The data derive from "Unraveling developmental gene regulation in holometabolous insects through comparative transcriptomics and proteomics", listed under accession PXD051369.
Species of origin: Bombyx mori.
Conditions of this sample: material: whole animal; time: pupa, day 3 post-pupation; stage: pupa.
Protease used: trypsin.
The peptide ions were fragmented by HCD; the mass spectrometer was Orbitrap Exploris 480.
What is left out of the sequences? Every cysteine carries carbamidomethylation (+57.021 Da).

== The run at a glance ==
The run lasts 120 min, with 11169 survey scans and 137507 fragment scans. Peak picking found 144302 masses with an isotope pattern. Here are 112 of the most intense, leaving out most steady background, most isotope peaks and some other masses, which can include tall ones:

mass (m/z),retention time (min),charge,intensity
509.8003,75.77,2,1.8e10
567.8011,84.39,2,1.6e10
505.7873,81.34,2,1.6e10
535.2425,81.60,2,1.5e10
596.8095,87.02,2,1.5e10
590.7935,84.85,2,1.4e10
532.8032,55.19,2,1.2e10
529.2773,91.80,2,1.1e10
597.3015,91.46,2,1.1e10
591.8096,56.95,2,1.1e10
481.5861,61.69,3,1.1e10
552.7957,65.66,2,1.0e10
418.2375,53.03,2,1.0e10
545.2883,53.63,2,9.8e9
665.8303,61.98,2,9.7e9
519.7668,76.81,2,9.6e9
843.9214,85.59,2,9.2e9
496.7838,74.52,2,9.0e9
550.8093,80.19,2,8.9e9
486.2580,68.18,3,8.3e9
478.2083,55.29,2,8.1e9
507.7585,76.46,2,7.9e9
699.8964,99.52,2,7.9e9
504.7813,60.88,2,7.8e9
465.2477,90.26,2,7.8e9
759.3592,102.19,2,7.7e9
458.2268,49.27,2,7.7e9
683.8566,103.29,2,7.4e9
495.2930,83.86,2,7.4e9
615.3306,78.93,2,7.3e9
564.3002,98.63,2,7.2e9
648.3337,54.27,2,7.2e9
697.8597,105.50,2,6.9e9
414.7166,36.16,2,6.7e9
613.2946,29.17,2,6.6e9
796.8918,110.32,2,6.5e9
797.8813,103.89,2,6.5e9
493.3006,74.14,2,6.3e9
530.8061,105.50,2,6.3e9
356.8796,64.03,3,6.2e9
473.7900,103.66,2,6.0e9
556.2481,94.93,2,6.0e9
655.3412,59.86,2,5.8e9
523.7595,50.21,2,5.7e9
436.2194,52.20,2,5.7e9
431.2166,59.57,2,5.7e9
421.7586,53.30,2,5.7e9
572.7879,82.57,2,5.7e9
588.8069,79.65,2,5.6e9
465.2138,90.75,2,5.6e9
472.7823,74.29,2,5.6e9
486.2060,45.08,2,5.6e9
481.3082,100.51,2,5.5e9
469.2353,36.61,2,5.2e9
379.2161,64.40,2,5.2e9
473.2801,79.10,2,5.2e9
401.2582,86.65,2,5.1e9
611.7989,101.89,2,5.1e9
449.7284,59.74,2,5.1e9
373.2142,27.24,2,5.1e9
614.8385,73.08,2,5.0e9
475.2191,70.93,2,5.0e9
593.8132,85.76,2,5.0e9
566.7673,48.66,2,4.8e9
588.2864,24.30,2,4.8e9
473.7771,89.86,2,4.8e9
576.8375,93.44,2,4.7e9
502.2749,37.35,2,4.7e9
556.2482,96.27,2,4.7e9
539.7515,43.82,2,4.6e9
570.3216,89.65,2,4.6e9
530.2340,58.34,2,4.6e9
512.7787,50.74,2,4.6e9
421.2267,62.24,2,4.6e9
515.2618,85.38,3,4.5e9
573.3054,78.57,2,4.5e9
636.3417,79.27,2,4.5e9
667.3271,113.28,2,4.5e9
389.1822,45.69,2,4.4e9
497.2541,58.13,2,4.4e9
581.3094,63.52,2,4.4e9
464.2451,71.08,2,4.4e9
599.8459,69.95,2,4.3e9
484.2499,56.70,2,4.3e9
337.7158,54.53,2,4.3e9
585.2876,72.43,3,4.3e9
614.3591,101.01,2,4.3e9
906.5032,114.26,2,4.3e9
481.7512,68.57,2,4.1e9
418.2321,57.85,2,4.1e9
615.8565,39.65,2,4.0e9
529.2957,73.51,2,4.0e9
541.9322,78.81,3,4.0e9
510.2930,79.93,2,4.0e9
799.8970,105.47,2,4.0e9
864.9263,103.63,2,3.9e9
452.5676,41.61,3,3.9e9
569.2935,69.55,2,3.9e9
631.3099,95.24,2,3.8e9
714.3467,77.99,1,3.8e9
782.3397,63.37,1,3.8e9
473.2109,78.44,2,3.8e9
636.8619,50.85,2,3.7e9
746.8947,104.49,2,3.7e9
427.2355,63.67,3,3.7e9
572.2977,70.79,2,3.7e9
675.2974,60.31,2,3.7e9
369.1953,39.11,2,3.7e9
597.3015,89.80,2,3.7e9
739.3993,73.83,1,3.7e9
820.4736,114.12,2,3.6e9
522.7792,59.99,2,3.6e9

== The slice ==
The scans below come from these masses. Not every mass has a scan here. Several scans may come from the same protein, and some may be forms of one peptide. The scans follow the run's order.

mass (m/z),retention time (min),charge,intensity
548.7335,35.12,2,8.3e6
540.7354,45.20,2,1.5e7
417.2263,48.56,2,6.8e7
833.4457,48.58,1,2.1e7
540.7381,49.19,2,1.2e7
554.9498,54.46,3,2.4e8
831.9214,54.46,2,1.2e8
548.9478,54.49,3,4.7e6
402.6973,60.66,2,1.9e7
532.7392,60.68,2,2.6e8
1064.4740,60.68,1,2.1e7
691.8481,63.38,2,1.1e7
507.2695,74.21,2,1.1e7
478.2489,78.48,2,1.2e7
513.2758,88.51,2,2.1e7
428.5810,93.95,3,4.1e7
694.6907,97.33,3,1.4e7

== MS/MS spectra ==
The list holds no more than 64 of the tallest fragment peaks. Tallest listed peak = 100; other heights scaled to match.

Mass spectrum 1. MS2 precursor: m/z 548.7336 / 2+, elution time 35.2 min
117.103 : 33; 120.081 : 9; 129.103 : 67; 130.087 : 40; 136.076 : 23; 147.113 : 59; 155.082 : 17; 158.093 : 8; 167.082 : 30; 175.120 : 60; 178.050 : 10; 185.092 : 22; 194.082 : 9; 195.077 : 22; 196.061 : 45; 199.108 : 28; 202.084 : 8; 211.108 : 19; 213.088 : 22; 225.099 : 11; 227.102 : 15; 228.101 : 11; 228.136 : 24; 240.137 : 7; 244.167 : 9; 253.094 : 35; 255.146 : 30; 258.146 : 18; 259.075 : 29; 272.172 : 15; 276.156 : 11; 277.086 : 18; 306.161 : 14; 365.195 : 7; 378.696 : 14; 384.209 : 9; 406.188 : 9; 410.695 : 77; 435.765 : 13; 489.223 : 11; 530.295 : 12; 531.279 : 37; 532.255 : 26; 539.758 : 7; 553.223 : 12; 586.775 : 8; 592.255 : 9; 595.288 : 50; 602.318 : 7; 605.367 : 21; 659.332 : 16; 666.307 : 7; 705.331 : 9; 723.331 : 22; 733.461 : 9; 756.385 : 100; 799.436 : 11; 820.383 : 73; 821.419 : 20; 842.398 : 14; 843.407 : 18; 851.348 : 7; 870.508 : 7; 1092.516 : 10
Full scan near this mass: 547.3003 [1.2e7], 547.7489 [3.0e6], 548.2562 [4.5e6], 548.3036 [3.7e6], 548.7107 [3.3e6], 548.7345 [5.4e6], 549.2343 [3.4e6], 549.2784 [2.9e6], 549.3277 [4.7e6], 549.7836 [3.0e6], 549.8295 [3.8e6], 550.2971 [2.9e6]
Fragment annotation:
m/z 175.120: y1 +R
m/z 406.188: y3 +AC
m/z 553.223: y4 +M[+15.9949]
m/z 666.307: y5 +L
m/z 723.331: y6 +G
m/z 820.383: y7 +P
m/z 410.695: y7²⁺
m/z 277.086: b2 +EM[+15.9949]
m/z 158.093: y1-NH3
m/z 489.223: y4-CH4SO
m/z 659.332: y6-CH4SO
m/z 756.385: y7-CH4SO
m/z 378.696: y7-CH4SO²⁺
m/z 213.088: b2-CH4SO
m/z 259.075: b2-H2O
Suggested sequence: EM[+15.9949]PGLM[+15.9949]ACR, probability 0.99
Protein: Adenosylhomocysteinase (100101173, Q1HPU7)

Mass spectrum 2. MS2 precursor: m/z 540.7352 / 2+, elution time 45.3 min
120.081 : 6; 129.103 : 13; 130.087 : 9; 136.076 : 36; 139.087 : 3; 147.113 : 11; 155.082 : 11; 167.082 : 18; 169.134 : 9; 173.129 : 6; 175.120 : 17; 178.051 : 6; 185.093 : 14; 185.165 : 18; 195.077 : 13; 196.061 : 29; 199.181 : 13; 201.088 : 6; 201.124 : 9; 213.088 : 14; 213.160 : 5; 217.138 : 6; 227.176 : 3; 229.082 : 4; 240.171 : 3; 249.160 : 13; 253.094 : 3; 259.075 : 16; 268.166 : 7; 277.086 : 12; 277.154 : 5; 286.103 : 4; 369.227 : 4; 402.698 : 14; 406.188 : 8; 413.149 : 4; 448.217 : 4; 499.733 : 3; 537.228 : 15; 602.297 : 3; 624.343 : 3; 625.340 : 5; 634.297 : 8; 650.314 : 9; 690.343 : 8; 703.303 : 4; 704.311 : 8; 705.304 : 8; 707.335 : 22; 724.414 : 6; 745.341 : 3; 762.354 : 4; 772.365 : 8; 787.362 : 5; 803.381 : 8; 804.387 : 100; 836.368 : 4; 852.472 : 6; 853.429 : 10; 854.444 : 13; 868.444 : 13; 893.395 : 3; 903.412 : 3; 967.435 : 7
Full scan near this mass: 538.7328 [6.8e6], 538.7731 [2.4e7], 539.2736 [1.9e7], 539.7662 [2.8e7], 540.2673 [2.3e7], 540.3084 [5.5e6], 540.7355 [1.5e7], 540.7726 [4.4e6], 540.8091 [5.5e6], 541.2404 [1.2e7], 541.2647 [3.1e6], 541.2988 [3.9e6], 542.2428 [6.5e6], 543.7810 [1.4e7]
Compared with scan 1, this peptide measures about 16.00 Da lighter. The peaks in common include that scan's b2, y1 and y3. Moved by the same mass, divided by the ion's charge: that scan's y4 to 537.228, y5 to 650.314, y6 to 707.335, y7 to 804.387, y7²⁺ to 402.698.
Fragment annotation:
m/z 175.120: y1 +R
m/z 406.188: y3 +AC
m/z 537.228: y4 +M
m/z 650.314: y5 +L
m/z 707.335: y6 +G
m/z 804.387: y7 +P
m/z 402.698: y7²⁺
m/z 277.086: b2 +EM[+15.9949]
m/z 787.362: y7-NH3
m/z 213.088: b2-CH4SO
m/z 259.075: b2-H2O
m/z 413.149: b4-H2O
m/z 268.166: int. PGL
Suggested sequence: EM[+15.9949]PGLMACR, probability 0.99
Protein: Adenosylhomocysteinase (100101173, Q1HPU7)

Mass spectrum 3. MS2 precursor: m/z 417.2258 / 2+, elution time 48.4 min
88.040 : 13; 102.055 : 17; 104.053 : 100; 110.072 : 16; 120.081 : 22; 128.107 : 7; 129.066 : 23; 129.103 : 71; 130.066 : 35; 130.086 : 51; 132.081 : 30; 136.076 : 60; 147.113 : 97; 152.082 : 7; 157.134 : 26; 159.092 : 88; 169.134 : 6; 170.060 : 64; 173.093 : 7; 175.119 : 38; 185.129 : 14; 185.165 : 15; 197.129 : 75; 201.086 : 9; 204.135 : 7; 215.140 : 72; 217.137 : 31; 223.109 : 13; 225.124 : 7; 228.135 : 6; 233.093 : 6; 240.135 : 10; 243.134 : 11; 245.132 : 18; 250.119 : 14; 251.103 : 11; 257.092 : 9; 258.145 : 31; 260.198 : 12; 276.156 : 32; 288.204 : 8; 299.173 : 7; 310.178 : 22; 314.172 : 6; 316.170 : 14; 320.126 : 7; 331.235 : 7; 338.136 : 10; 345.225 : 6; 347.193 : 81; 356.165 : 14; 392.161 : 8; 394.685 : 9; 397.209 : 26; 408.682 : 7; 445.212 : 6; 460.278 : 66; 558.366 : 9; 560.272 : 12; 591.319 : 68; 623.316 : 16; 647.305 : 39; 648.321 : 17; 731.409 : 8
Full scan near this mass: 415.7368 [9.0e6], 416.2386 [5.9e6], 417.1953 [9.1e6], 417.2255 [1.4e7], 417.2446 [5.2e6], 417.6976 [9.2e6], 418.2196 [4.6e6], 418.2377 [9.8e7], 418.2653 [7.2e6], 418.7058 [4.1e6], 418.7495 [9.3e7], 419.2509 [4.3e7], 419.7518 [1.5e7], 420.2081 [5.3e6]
Fragment annotation:
m/z 147.113: y1 +K
m/z 276.156: y2 +E
m/z 347.193: y3 +A
m/z 460.278: y4 +L
m/z 591.319: y5 +M
m/z 243.134: b2 +EI
m/z 129.103: y1-H2O
m/z 130.086: y1-NH3
m/z 258.145: y2-H2O
m/z 225.124: b2-H2O
m/z 356.165: b3-H2O
m/z 102.055: a1
m/z 215.140: a2
m/z 314.172: int. LAE
m/z 316.170: int. MLA
m/z 445.212: int. MLAE
m/z 104.053: imm. M
Suggested sequence: EIMLAEK, probability 0.90
Protein: Adenosylhomocysteinase (100101173, Q1HPU7)

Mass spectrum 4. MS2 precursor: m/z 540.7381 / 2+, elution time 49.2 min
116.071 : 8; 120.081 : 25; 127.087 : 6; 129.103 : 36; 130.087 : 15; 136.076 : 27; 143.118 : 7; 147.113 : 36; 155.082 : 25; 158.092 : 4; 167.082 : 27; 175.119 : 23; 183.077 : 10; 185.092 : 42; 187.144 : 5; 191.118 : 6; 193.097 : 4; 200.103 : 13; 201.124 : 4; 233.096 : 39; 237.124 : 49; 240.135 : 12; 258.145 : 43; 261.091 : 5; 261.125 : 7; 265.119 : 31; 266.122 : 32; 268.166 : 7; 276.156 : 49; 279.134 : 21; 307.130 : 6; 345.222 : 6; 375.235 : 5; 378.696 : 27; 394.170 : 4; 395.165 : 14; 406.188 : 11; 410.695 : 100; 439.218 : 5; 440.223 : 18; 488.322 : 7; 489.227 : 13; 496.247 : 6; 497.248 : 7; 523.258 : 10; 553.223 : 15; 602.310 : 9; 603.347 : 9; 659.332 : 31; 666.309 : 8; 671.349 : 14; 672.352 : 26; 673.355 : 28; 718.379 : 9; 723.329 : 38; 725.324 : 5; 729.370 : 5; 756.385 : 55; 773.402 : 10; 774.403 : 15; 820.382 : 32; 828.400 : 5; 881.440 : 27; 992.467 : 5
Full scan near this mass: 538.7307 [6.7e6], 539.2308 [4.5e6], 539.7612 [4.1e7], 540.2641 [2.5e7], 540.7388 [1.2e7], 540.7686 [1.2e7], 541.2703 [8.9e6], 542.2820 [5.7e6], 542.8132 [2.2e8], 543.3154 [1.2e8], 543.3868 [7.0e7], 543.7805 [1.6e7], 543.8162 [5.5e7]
Compared with scan 1, this peptide measures about 15.99 Da lighter. The peaks in common include that scan's y1, y3, y4, y5, y6, y7 and y7²⁺. Shifted by that mass: that scan's b2 to 261.091.
Fragment annotation:
m/z 175.119: y1 +R
m/z 406.188: y3 +AC
m/z 553.223: y4 +M[+15.9949]
m/z 666.309: y5 +L
m/z 723.329: y6 +G
m/z 820.382: y7 +P
m/z 410.695: y7²⁺
m/z 261.091: b2 +EM
m/z 158.092: y1-NH3
m/z 489.227: y4-CH4SO
m/z 602.310: y5-CH4SO
m/z 659.332: y6-CH4SO
m/z 756.385: y7-CH4SO
m/z 378.696: y7-CH4SO²⁺
m/z 233.096: a2
m/z 268.166: int. PGL
Suggested sequence: EMPGLM[+15.9949]ACR, probability 0.99
Protein: Adenosylhomocysteinase (100101173, Q1HPU7)

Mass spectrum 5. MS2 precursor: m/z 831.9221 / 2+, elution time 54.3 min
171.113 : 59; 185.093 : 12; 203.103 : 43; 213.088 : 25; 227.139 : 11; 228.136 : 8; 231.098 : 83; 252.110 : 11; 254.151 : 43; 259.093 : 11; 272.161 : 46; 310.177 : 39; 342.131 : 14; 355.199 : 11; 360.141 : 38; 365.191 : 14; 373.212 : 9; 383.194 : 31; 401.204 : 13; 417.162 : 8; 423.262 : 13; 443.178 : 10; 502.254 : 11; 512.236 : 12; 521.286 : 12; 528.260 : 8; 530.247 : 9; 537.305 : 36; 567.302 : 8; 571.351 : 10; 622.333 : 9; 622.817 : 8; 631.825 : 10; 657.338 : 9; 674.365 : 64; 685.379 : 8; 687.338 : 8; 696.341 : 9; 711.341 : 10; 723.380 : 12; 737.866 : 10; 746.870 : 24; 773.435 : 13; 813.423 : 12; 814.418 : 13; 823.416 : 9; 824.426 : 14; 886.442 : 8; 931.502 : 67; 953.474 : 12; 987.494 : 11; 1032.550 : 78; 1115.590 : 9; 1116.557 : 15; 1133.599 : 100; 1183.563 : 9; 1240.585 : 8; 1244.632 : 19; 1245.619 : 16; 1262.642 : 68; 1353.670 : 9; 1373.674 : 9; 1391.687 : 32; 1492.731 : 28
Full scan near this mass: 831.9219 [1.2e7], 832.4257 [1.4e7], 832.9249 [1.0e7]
Fragment annotation:
m/z 310.177: y2 +YK
m/z 423.262: y3 +L
m/z 537.305: y4 +N
m/z 674.365: y5 +H
m/z 773.435: y6 +V
m/z 931.502: y8 +TG
m/z 1032.550: y9 +T
m/z 1133.599: y10 +T
m/z 567.302: y10²⁺
m/z 1262.642: y11 +E
m/z 631.825: y11²⁺
m/z 1391.687: y12 +E
m/z 696.341: y12²⁺
m/z 1492.731: y13 +T
m/z 746.870: y13²⁺
m/z 171.113: b2 +GI
m/z 272.161: b3 +T
m/z 401.204: b4 +E
m/z 530.247: b5 +E
m/z 1240.585: b12
m/z 1353.670: b13 +L
m/z 657.338: y5-NH3
m/z 813.423: y7-NH3
m/z 1115.590: y10-H2O
m/z 1244.632: y11-H2O
m/z 1245.619: y11-NH3
m/z 622.817: y11-H2O²⁺
m/z 1373.674: y12-H2O
m/z 687.338: y12-H2O²⁺
m/z 737.866: y13-H2O²⁺
m/z 254.151: b3-H2O
m/z 383.194: b4-H2O
m/z 512.236: b5-H2O
m/z 373.212: a4
m/z 502.254: a5
m/z 823.416: prec-NH3²⁺
m/z 185.093: int. TT-H2O
m/z 203.103: int. TT
m/z 213.088: int. TE-H2O
m/z 228.136: int. NL
m/z 231.098: int. TE
m/z 252.110: int. HN
m/z 259.093: int. EE
m/z 342.131: int. TEE-H2O
m/z 360.141: int. TEE
m/z 528.260: int. HNLY
Suggested sequence: GITEETTTGVHNLYK, probability 0.99
Protein: Adenosylhomocysteinase (100101173, Q1HPU7)

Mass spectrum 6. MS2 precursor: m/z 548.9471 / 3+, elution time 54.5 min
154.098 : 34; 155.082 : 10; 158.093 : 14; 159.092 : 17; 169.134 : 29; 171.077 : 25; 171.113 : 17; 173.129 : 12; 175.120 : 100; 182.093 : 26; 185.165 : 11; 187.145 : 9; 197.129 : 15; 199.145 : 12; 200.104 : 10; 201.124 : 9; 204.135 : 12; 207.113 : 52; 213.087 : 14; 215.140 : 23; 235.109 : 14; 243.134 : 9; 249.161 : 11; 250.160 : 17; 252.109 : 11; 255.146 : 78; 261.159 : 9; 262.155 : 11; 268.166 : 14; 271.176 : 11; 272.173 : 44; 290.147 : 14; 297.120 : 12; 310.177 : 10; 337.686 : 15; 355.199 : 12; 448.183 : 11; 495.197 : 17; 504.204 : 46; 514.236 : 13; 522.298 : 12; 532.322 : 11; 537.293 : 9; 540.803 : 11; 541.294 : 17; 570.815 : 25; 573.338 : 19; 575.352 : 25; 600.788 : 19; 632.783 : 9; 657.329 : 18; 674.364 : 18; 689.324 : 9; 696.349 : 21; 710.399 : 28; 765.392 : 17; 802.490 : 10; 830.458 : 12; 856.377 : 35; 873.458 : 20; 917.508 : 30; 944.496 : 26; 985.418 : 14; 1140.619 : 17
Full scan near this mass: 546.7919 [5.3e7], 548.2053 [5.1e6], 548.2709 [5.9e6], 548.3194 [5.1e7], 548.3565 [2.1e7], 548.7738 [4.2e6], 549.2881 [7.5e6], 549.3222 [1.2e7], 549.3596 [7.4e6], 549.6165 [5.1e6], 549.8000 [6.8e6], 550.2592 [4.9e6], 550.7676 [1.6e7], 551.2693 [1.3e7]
Fragment annotation:
m/z 310.177: y2 +YK
m/z 674.364: y5 +HNL
m/z 337.686: y5²⁺
m/z 830.458: y7 +GV
m/z 696.349: y12²⁺
m/z 171.113: b2 +GI
Suggested sequence: GIT[-18.0106]EETTTGVHNLYK, probability 0.25
Protein: Adenosylhomocysteinase (100101173, Q1HPU7), if the peptide is right

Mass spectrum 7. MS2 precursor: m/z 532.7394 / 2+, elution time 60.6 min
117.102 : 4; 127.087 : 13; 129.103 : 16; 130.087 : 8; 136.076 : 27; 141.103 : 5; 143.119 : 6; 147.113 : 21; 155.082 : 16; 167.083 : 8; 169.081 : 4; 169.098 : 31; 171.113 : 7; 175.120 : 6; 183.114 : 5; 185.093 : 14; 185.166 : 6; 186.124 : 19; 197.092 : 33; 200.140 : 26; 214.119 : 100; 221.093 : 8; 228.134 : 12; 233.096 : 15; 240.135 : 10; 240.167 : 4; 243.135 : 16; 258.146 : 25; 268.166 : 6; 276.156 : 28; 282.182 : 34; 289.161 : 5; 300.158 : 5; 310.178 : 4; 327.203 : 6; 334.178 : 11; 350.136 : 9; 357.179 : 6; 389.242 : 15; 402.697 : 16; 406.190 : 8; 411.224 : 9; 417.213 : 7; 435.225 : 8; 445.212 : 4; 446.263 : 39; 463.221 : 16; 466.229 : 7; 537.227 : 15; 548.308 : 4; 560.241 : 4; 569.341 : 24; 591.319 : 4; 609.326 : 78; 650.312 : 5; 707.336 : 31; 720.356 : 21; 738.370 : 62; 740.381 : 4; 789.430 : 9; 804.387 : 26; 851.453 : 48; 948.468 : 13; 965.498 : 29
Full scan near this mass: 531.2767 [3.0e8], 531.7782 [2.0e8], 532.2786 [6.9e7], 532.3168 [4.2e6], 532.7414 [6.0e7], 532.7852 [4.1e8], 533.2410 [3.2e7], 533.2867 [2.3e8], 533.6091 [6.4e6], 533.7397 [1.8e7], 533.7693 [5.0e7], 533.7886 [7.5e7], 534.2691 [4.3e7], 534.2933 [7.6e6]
Against scan 2, this peptide measures about 15.99 Da lighter. Recurring here: scan 2's y1, y3, y4, y5, y6, y7 and y7²⁺.
Fragment annotation:
m/z 175.120: y1 +R
m/z 406.190: y3 +AC
m/z 537.227: y4 +M
m/z 650.312: y5 +L
m/z 707.336: y6 +G
m/z 804.387: y7 +P
m/z 402.697: y7²⁺
m/z 233.096: a2
Suggested sequence: EMPGLMACR, probability 0.90
Protein: Adenosylhomocysteinase (100101173, Q1HPU7)

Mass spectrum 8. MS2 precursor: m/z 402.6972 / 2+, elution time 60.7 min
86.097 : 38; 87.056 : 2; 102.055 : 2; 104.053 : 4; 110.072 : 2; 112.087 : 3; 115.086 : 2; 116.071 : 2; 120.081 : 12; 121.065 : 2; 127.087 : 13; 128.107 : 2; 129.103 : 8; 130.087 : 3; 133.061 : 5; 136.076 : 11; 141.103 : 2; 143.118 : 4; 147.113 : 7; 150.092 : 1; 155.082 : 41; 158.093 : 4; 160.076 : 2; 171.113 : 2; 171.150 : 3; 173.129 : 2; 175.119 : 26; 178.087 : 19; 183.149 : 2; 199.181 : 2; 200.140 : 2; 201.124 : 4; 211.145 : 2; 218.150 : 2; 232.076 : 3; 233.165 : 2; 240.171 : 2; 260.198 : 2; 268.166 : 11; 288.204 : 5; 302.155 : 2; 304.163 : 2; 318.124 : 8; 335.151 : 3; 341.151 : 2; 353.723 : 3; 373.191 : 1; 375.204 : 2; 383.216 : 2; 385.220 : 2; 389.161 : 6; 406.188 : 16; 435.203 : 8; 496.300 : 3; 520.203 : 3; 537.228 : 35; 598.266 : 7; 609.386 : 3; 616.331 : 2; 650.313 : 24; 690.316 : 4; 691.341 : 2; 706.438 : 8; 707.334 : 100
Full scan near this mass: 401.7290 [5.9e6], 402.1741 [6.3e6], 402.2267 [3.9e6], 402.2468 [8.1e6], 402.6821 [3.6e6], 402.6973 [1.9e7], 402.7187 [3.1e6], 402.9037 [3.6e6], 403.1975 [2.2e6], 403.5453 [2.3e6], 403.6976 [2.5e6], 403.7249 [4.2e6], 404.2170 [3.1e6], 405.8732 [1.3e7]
Relative to scan 7, the neutral mass is about 260.08 Da lighter. The two peak together, so the shorter may have broken off the longer in the ion source. The peaks in common include that scan's y1, y3, y4, y5 and y6.
Fragment annotation:
m/z 175.119: y1 +R
m/z 335.151: y2 +C
m/z 406.188: y3 +A
m/z 537.228: y4 +M
m/z 650.313: y5 +L
m/z 707.334: y6 +G
m/z 155.082: b2 +PG
m/z 268.166: b3 +L
m/z 158.093: y1-NH3
m/z 318.124: y2-NH3
m/z 389.161: y3-NH3
m/z 520.203: y4-NH3
m/z 127.087: a2
m/z 240.171: a3
m/z 143.118: int. GL-CO
m/z 171.113: int. GL
m/z 232.076: int. AC
m/z 302.155: int. GLM
m/z 373.191: int. GLMA
m/z 86.097: imm. L/I
m/z 104.053: imm. M
m/z 112.087: imm. R-NH3
Suggested sequence: PGLMACR, probability 0.99
Protein: Adenosylhomocysteinase (100101173, Q1HPU7)

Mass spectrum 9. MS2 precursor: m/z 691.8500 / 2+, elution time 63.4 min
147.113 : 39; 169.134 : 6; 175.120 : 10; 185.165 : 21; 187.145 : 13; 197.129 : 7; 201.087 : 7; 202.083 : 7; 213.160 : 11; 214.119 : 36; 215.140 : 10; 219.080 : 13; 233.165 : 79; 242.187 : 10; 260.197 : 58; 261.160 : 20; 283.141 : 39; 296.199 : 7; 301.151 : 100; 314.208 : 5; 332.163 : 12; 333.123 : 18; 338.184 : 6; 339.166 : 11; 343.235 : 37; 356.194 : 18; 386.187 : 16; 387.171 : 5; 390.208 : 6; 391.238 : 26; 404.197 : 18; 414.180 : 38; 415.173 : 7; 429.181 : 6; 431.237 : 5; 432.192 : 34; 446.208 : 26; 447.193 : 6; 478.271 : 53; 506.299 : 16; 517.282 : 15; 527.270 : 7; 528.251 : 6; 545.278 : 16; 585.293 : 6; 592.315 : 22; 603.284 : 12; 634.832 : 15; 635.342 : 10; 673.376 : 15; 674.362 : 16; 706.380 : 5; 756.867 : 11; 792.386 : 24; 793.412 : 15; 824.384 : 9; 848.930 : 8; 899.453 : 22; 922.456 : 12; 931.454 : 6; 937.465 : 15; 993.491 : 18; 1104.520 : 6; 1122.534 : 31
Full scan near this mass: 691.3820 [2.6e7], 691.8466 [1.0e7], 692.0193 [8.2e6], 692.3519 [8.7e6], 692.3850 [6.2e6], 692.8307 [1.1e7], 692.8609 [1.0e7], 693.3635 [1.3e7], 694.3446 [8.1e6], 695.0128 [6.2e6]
Fragment annotation:
m/z 147.113: y1 +K
m/z 343.235: y3 +PV
m/z 506.299: y4 +Y
m/z 635.342: y5 +E
m/z 706.380: y6 +A
m/z 793.412: y7 +S
m/z 922.456: y8 +E
m/z 993.491: y9 +A
m/z 1122.534: y10 +E
m/z 261.160: b2 +FI
m/z 390.208: b3 +E
m/z 1104.520: y10-H2O
m/z 233.165: a2
Suggested sequence: FIEAESAEYPVK, probability 0.99
Protein: L-2-hydroxyglutarate dehydrogenase, mitochondrial (A0A8R1WM49)

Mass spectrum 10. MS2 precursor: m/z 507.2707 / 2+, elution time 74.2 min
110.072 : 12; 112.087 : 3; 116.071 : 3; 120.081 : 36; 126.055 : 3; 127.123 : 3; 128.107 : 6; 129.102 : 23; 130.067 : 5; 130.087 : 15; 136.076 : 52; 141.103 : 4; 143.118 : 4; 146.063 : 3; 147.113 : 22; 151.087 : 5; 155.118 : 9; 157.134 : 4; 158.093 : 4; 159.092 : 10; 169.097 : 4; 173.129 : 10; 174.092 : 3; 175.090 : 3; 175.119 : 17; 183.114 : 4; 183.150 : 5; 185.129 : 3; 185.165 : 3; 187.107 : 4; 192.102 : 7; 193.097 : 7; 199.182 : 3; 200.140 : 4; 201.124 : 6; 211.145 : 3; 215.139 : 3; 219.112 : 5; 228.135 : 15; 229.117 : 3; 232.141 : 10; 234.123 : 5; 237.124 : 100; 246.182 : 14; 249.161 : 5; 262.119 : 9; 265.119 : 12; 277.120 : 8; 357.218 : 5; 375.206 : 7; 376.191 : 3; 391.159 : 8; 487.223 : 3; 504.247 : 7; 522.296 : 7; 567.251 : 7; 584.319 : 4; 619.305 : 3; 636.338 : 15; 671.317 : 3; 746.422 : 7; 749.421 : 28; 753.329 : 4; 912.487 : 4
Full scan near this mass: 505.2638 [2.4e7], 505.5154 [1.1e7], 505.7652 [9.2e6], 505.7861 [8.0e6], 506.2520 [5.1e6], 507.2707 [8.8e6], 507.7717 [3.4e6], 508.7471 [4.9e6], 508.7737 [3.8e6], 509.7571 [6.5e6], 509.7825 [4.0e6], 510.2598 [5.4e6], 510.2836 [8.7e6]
Fragment annotation:
m/z 147.113: y1 +K
m/z 246.182: y2 +V
m/z 522.296: y4 +FE
m/z 636.338: y5 +N
m/z 749.421: y6 +L
m/z 912.487: y7 +Y
m/z 265.119: b2 +TY
m/z 129.102: y1-H2O
m/z 130.087: y1-NH3
m/z 357.218: y3-H2O
m/z 619.305: y5-NH3
m/z 237.124: a2
m/z 200.140: int. LN-CO
m/z 201.124: int. EV-CO
m/z 228.135: int. LN
m/z 229.117: int. EV
m/z 234.123: int. NF-CO
m/z 262.119: int. NF
m/z 277.120: int. FE
m/z 375.206: int. LNF
m/z 376.191: int. FEV
m/z 504.247: int. LNFE
m/z 120.081: imm. F
m/z 136.076: imm. Y
Suggested sequence: TYLNFEVK, probability 0.95
Protein: L-2-hydroxyglutarate dehydrogenase, mitochondrial (A0A8R1WM49)

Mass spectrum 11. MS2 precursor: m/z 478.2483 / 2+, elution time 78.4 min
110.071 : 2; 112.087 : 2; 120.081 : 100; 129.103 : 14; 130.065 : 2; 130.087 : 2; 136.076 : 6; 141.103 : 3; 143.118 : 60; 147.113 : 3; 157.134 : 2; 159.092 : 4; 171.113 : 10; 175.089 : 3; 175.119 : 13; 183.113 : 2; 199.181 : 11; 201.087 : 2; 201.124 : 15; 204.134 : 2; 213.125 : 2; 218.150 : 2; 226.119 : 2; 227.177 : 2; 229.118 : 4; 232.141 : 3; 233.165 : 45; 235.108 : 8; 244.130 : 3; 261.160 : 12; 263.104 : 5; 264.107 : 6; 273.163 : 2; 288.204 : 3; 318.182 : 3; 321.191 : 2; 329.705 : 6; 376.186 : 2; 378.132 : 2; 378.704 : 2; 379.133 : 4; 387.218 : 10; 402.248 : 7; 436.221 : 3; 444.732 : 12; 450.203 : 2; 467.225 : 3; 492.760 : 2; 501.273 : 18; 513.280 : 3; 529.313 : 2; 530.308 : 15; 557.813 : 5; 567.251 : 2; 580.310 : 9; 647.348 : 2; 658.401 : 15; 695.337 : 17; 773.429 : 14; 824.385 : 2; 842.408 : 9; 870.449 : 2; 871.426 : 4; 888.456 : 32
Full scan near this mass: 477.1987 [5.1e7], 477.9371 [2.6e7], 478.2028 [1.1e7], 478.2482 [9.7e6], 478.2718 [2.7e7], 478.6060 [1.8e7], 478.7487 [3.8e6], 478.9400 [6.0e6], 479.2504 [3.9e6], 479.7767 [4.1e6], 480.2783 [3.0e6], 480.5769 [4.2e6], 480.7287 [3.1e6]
Fragment annotation:
m/z 175.119: y1 +R
m/z 467.225: y3 +YE
m/z 580.310: y4 +L
m/z 695.337: y5 +D
m/z 842.408: y6 +F
m/z 261.160: b2 +LF
m/z 376.186: b3 +D
m/z 450.203: y3-NH3
m/z 233.165: a2
m/z 112.087: imm. R-NH3
m/z 120.081: imm. F
m/z 136.076: imm. Y
Suggested sequence: LFDLYER, probability 0.98
Protein: L-2-hydroxyglutarate dehydrogenase, mitochondrial (A0A8R1WM49)
Probably mixed in: GLFIIDDKQNLR, 3+, precursor 477.94. Ions: b2 171.113, y2 288.204, b3 318.182, y3 402.248, y4 530.308, y5 658.401, y6 773.429, y7 888.456

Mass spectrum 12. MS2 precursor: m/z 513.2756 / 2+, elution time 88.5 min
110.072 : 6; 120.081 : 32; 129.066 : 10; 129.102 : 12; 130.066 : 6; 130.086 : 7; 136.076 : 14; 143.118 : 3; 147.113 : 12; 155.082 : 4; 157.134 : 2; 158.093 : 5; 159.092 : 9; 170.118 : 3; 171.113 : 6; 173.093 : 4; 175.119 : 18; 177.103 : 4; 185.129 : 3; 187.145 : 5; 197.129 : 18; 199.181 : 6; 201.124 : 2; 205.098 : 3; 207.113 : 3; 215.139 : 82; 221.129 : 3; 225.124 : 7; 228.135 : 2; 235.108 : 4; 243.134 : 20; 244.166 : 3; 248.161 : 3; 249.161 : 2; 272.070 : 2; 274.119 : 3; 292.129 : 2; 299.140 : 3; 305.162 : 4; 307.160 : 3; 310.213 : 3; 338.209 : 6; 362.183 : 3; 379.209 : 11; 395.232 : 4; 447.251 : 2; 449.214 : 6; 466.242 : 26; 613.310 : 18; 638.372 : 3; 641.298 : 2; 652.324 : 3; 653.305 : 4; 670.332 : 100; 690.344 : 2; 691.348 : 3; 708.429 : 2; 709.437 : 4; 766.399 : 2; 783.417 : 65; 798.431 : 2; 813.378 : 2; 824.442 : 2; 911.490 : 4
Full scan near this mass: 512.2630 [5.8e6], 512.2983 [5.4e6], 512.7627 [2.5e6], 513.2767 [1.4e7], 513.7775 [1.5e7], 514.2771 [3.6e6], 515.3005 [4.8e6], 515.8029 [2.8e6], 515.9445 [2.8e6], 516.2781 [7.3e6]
Fragment annotation:
m/z 175.119: y1 +R
m/z 379.209: y3 +GF
m/z 466.242: y4 +S
m/z 613.310: y5 +F
m/z 307.160: y5²⁺
m/z 670.332: y6 +G
m/z 783.417: y7 +I
m/z 243.134: b2 +EI
m/z 158.093: y1-NH3
m/z 305.162: y2-NH3
m/z 362.183: y3-NH3
m/z 449.214: y4-NH3
m/z 652.324: y6-H2O
m/z 653.305: y6-NH3
m/z 225.124: b2-H2O
m/z 338.209: b3-H2O
m/z 395.232: b4-H2O
m/z 215.139: a2
m/z 143.118: int. IG-CO
m/z 171.113: int. IG
m/z 177.103: int. GF-CO
m/z 205.098: int. GF
m/z 207.113: int. FS-CO
m/z 235.108: int. FS
m/z 274.119: int. GFS-H2O
m/z 292.129: int. GFS
m/z 120.081: imm. F
Suggested sequence: EIIGFSGFR, probability 0.98
Protein: L-2-hydroxyglutarate dehydrogenase, mitochondrial (A0A8R1WM49)

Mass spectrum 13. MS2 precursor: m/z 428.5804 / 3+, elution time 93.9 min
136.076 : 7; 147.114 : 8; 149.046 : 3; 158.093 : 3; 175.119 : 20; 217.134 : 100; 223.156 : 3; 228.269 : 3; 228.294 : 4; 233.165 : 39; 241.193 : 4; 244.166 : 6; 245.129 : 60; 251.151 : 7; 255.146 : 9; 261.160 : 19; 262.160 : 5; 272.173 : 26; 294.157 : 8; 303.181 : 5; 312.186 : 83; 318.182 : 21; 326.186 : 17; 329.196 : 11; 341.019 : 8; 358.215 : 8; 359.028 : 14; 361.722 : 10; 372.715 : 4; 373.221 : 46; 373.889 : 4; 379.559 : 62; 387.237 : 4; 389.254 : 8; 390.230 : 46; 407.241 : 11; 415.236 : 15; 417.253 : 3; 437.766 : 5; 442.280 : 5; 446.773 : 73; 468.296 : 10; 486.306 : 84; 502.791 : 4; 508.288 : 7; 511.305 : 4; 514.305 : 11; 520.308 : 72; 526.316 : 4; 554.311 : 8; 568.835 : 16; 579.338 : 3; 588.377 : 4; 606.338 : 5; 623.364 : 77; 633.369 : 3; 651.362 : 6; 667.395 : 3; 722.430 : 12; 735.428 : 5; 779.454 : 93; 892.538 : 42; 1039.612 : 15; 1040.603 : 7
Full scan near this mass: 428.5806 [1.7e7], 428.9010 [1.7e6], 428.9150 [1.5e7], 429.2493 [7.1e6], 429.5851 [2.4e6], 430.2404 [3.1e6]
Fragment annotation:
m/z 175.119: y1 +R
m/z 272.173: y2 +P
m/z 373.221: y3 +T
m/z 486.306: y4 +L
m/z 623.364: y5 +H
m/z 312.186: y5²⁺
m/z 722.430: y6 +V
m/z 361.722: y6²⁺
m/z 779.454: y7 +G
m/z 390.230: y7²⁺
m/z 892.538: y8 +L
m/z 446.773: y8²⁺
m/z 1039.612: y9 +F
m/z 520.308: y9²⁺
m/z 568.835: y10²⁺ +P
m/z 379.559: y10³⁺
m/z 245.129: b2 +FP
m/z 158.093: y1-NH3
m/z 255.146: y2-NH3
m/z 468.296: y4-H2O
m/z 606.338: y5-NH3
m/z 303.181: y5-H2O²⁺
m/z 437.766: y8-H2O²⁺
m/z 511.305: y9-H2O²⁺
m/z 217.134: a2
m/z 223.156: int. HL-CO
m/z 233.165: int. FL-CO
m/z 251.151: int. HL
m/z 261.160: int. FL
m/z 294.157: int. GVH
m/z 318.182: int. FLG
m/z 358.215: int. PFL
m/z 407.241: int. LGVH
m/z 415.236: int. PFLG
m/z 417.253: int. FLGV
m/z 514.305: int. PFLGV
m/z 651.362: int. PFLGVH
Suggested sequence: FPFLGVHLTPR, probability 0.99
Protein: L-2-hydroxyglutarate dehydrogenase, mitochondrial (A0A8R1WM49)

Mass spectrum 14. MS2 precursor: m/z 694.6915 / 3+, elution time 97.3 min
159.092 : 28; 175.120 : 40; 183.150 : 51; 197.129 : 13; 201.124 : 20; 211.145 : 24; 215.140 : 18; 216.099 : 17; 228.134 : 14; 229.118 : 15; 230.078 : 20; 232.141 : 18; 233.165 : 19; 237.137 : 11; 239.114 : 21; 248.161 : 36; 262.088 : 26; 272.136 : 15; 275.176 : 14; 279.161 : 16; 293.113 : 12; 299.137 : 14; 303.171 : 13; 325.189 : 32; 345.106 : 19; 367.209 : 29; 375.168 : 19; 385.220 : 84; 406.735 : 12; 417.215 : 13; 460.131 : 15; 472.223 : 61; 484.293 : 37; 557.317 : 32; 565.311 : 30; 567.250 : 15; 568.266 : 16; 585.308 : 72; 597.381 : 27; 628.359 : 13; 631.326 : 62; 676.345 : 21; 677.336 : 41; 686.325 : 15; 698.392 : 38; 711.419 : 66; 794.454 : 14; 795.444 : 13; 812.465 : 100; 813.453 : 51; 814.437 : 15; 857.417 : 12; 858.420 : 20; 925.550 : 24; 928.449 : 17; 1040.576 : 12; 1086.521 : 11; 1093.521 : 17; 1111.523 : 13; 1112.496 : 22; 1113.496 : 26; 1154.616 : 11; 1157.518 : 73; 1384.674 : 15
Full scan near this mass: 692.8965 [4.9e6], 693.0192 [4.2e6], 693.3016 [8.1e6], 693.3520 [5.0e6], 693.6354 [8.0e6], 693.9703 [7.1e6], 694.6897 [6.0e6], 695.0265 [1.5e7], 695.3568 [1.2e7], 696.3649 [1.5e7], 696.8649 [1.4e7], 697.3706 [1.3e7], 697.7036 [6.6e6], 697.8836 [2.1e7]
Fragment annotation:
m/z 248.161: y2 +TK
m/z 385.220: y3 +H
m/z 484.293: y4 +V
m/z 711.419: y6 +NL
m/z 812.465: y7 +T
m/z 406.735: y7²⁺
m/z 925.550: y8 +L
m/z 1040.576: y9 +D
m/z 1154.616: y11 +GG
m/z 1384.674: y13 +DD
m/z 211.145: b2 +PL
m/z 325.189: b3 +N
m/z 472.223: b4 +M[+15.9949]
m/z 585.308: b5 +I
m/z 698.392: b6 +L
m/z 928.449: b8 +DD
m/z 1157.518: b11 +GGD
m/z 367.209: y3-H2O
m/z 794.454: y7-H2O
m/z 795.444: y7-NH3
m/z 1093.521: b11-CH4SO
m/z 183.150: a2
m/z 557.317: a5
m/z 197.129: int. LT-H2O
m/z 201.124: int. LD-CO
m/z 215.140: int. LT
m/z 216.099: int. TN
m/z 228.134: int. LN
m/z 229.118: int. LD
m/z 230.078: int. DGG
m/z 237.137: int. VH
m/z 239.114: int. HT
m/z 262.088: int. NM[+15.9949]
m/z 345.106: int. DDGG
m/z 375.168: int. LNM[+15.9949]
Suggested sequence: PLNM[+15.9949]ILDDGGDLTNLVHTK, probability 0.99
Protein: Adenosylhomocysteinase (100101173, Q1HPU7)

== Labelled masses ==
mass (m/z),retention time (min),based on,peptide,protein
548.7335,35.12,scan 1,EM[+15.9949]PGLM[+15.9949]ACR,Adenosylhomocysteinase (Q1HPU7)
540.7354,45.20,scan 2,EM[+15.9949]PGLMACR,Adenosylhomocysteinase (Q1HPU7)
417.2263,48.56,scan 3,EIMLAEK,Adenosylhomocysteinase (Q1HPU7)
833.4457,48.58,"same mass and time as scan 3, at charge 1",EIMLAEK,Adenosylhomocysteinase (Q1HPU7)
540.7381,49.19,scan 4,EMPGLM[+15.9949]ACR,Adenosylhomocysteinase (Q1HPU7)
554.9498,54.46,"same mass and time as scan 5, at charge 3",GITEETTTGVHNLYK,Adenosylhomocysteinase (Q1HPU7)
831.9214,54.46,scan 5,GITEETTTGVHNLYK,Adenosylhomocysteinase (Q1HPU7)
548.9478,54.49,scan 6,GIT[-18.0106]EETTTGVHNLYK (only a guess),"Adenosylhomocysteinase (Q1HPU7), if the peptide is right"
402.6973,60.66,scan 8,PGLMACR,Adenosylhomocysteinase (Q1HPU7)
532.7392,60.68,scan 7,EMPGLMACR,Adenosylhomocysteinase (Q1HPU7)
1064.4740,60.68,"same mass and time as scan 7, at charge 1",EMPGLMACR,Adenosylhomocysteinase (Q1HPU7)
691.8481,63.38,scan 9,FIEAESAEYPVK,"L-2-hydroxyglutarate dehydrogenase, mitochondrial (A0A8R1WM49)"
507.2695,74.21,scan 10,TYLNFEVK,"L-2-hydroxyglutarate dehydrogenase, mitochondrial (A0A8R1WM49)"
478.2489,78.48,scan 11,LFDLYER,"L-2-hydroxyglutarate dehydrogenase, mitochondrial (A0A8R1WM49)"
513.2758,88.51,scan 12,EIIGFSGFR,"L-2-hydroxyglutarate dehydrogenase, mitochondrial (A0A8R1WM49)"
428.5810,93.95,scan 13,FPFLGVHLTPR,"L-2-hydroxyglutarate dehydrogenase, mitochondrial (A0A8R1WM49)"
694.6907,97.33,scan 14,PLNM[+15.9949]ILDDGGDLTNLVHTK,Adenosylhomocysteinase (Q1HPU7)

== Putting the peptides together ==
- Scans 1, 2, 3, 4, 5, 7, 8 and 14: 5 peptides of Adenosylhomocysteinase (100101173, Q1HPU7). These scans cover residues 19-34, 123-141 and 151-165 of its 430 residues. Scan 6 may belong here too.
- Scans 9, 10, 11, 12 and 13: 5 peptides of L-2-hydroxyglutarate dehydrogenase, mitochondrial (A0A8R1WM49). These scans cover residues 138-144, 202-209, 211-222, 289-299 and 331-339 of its 446 residues.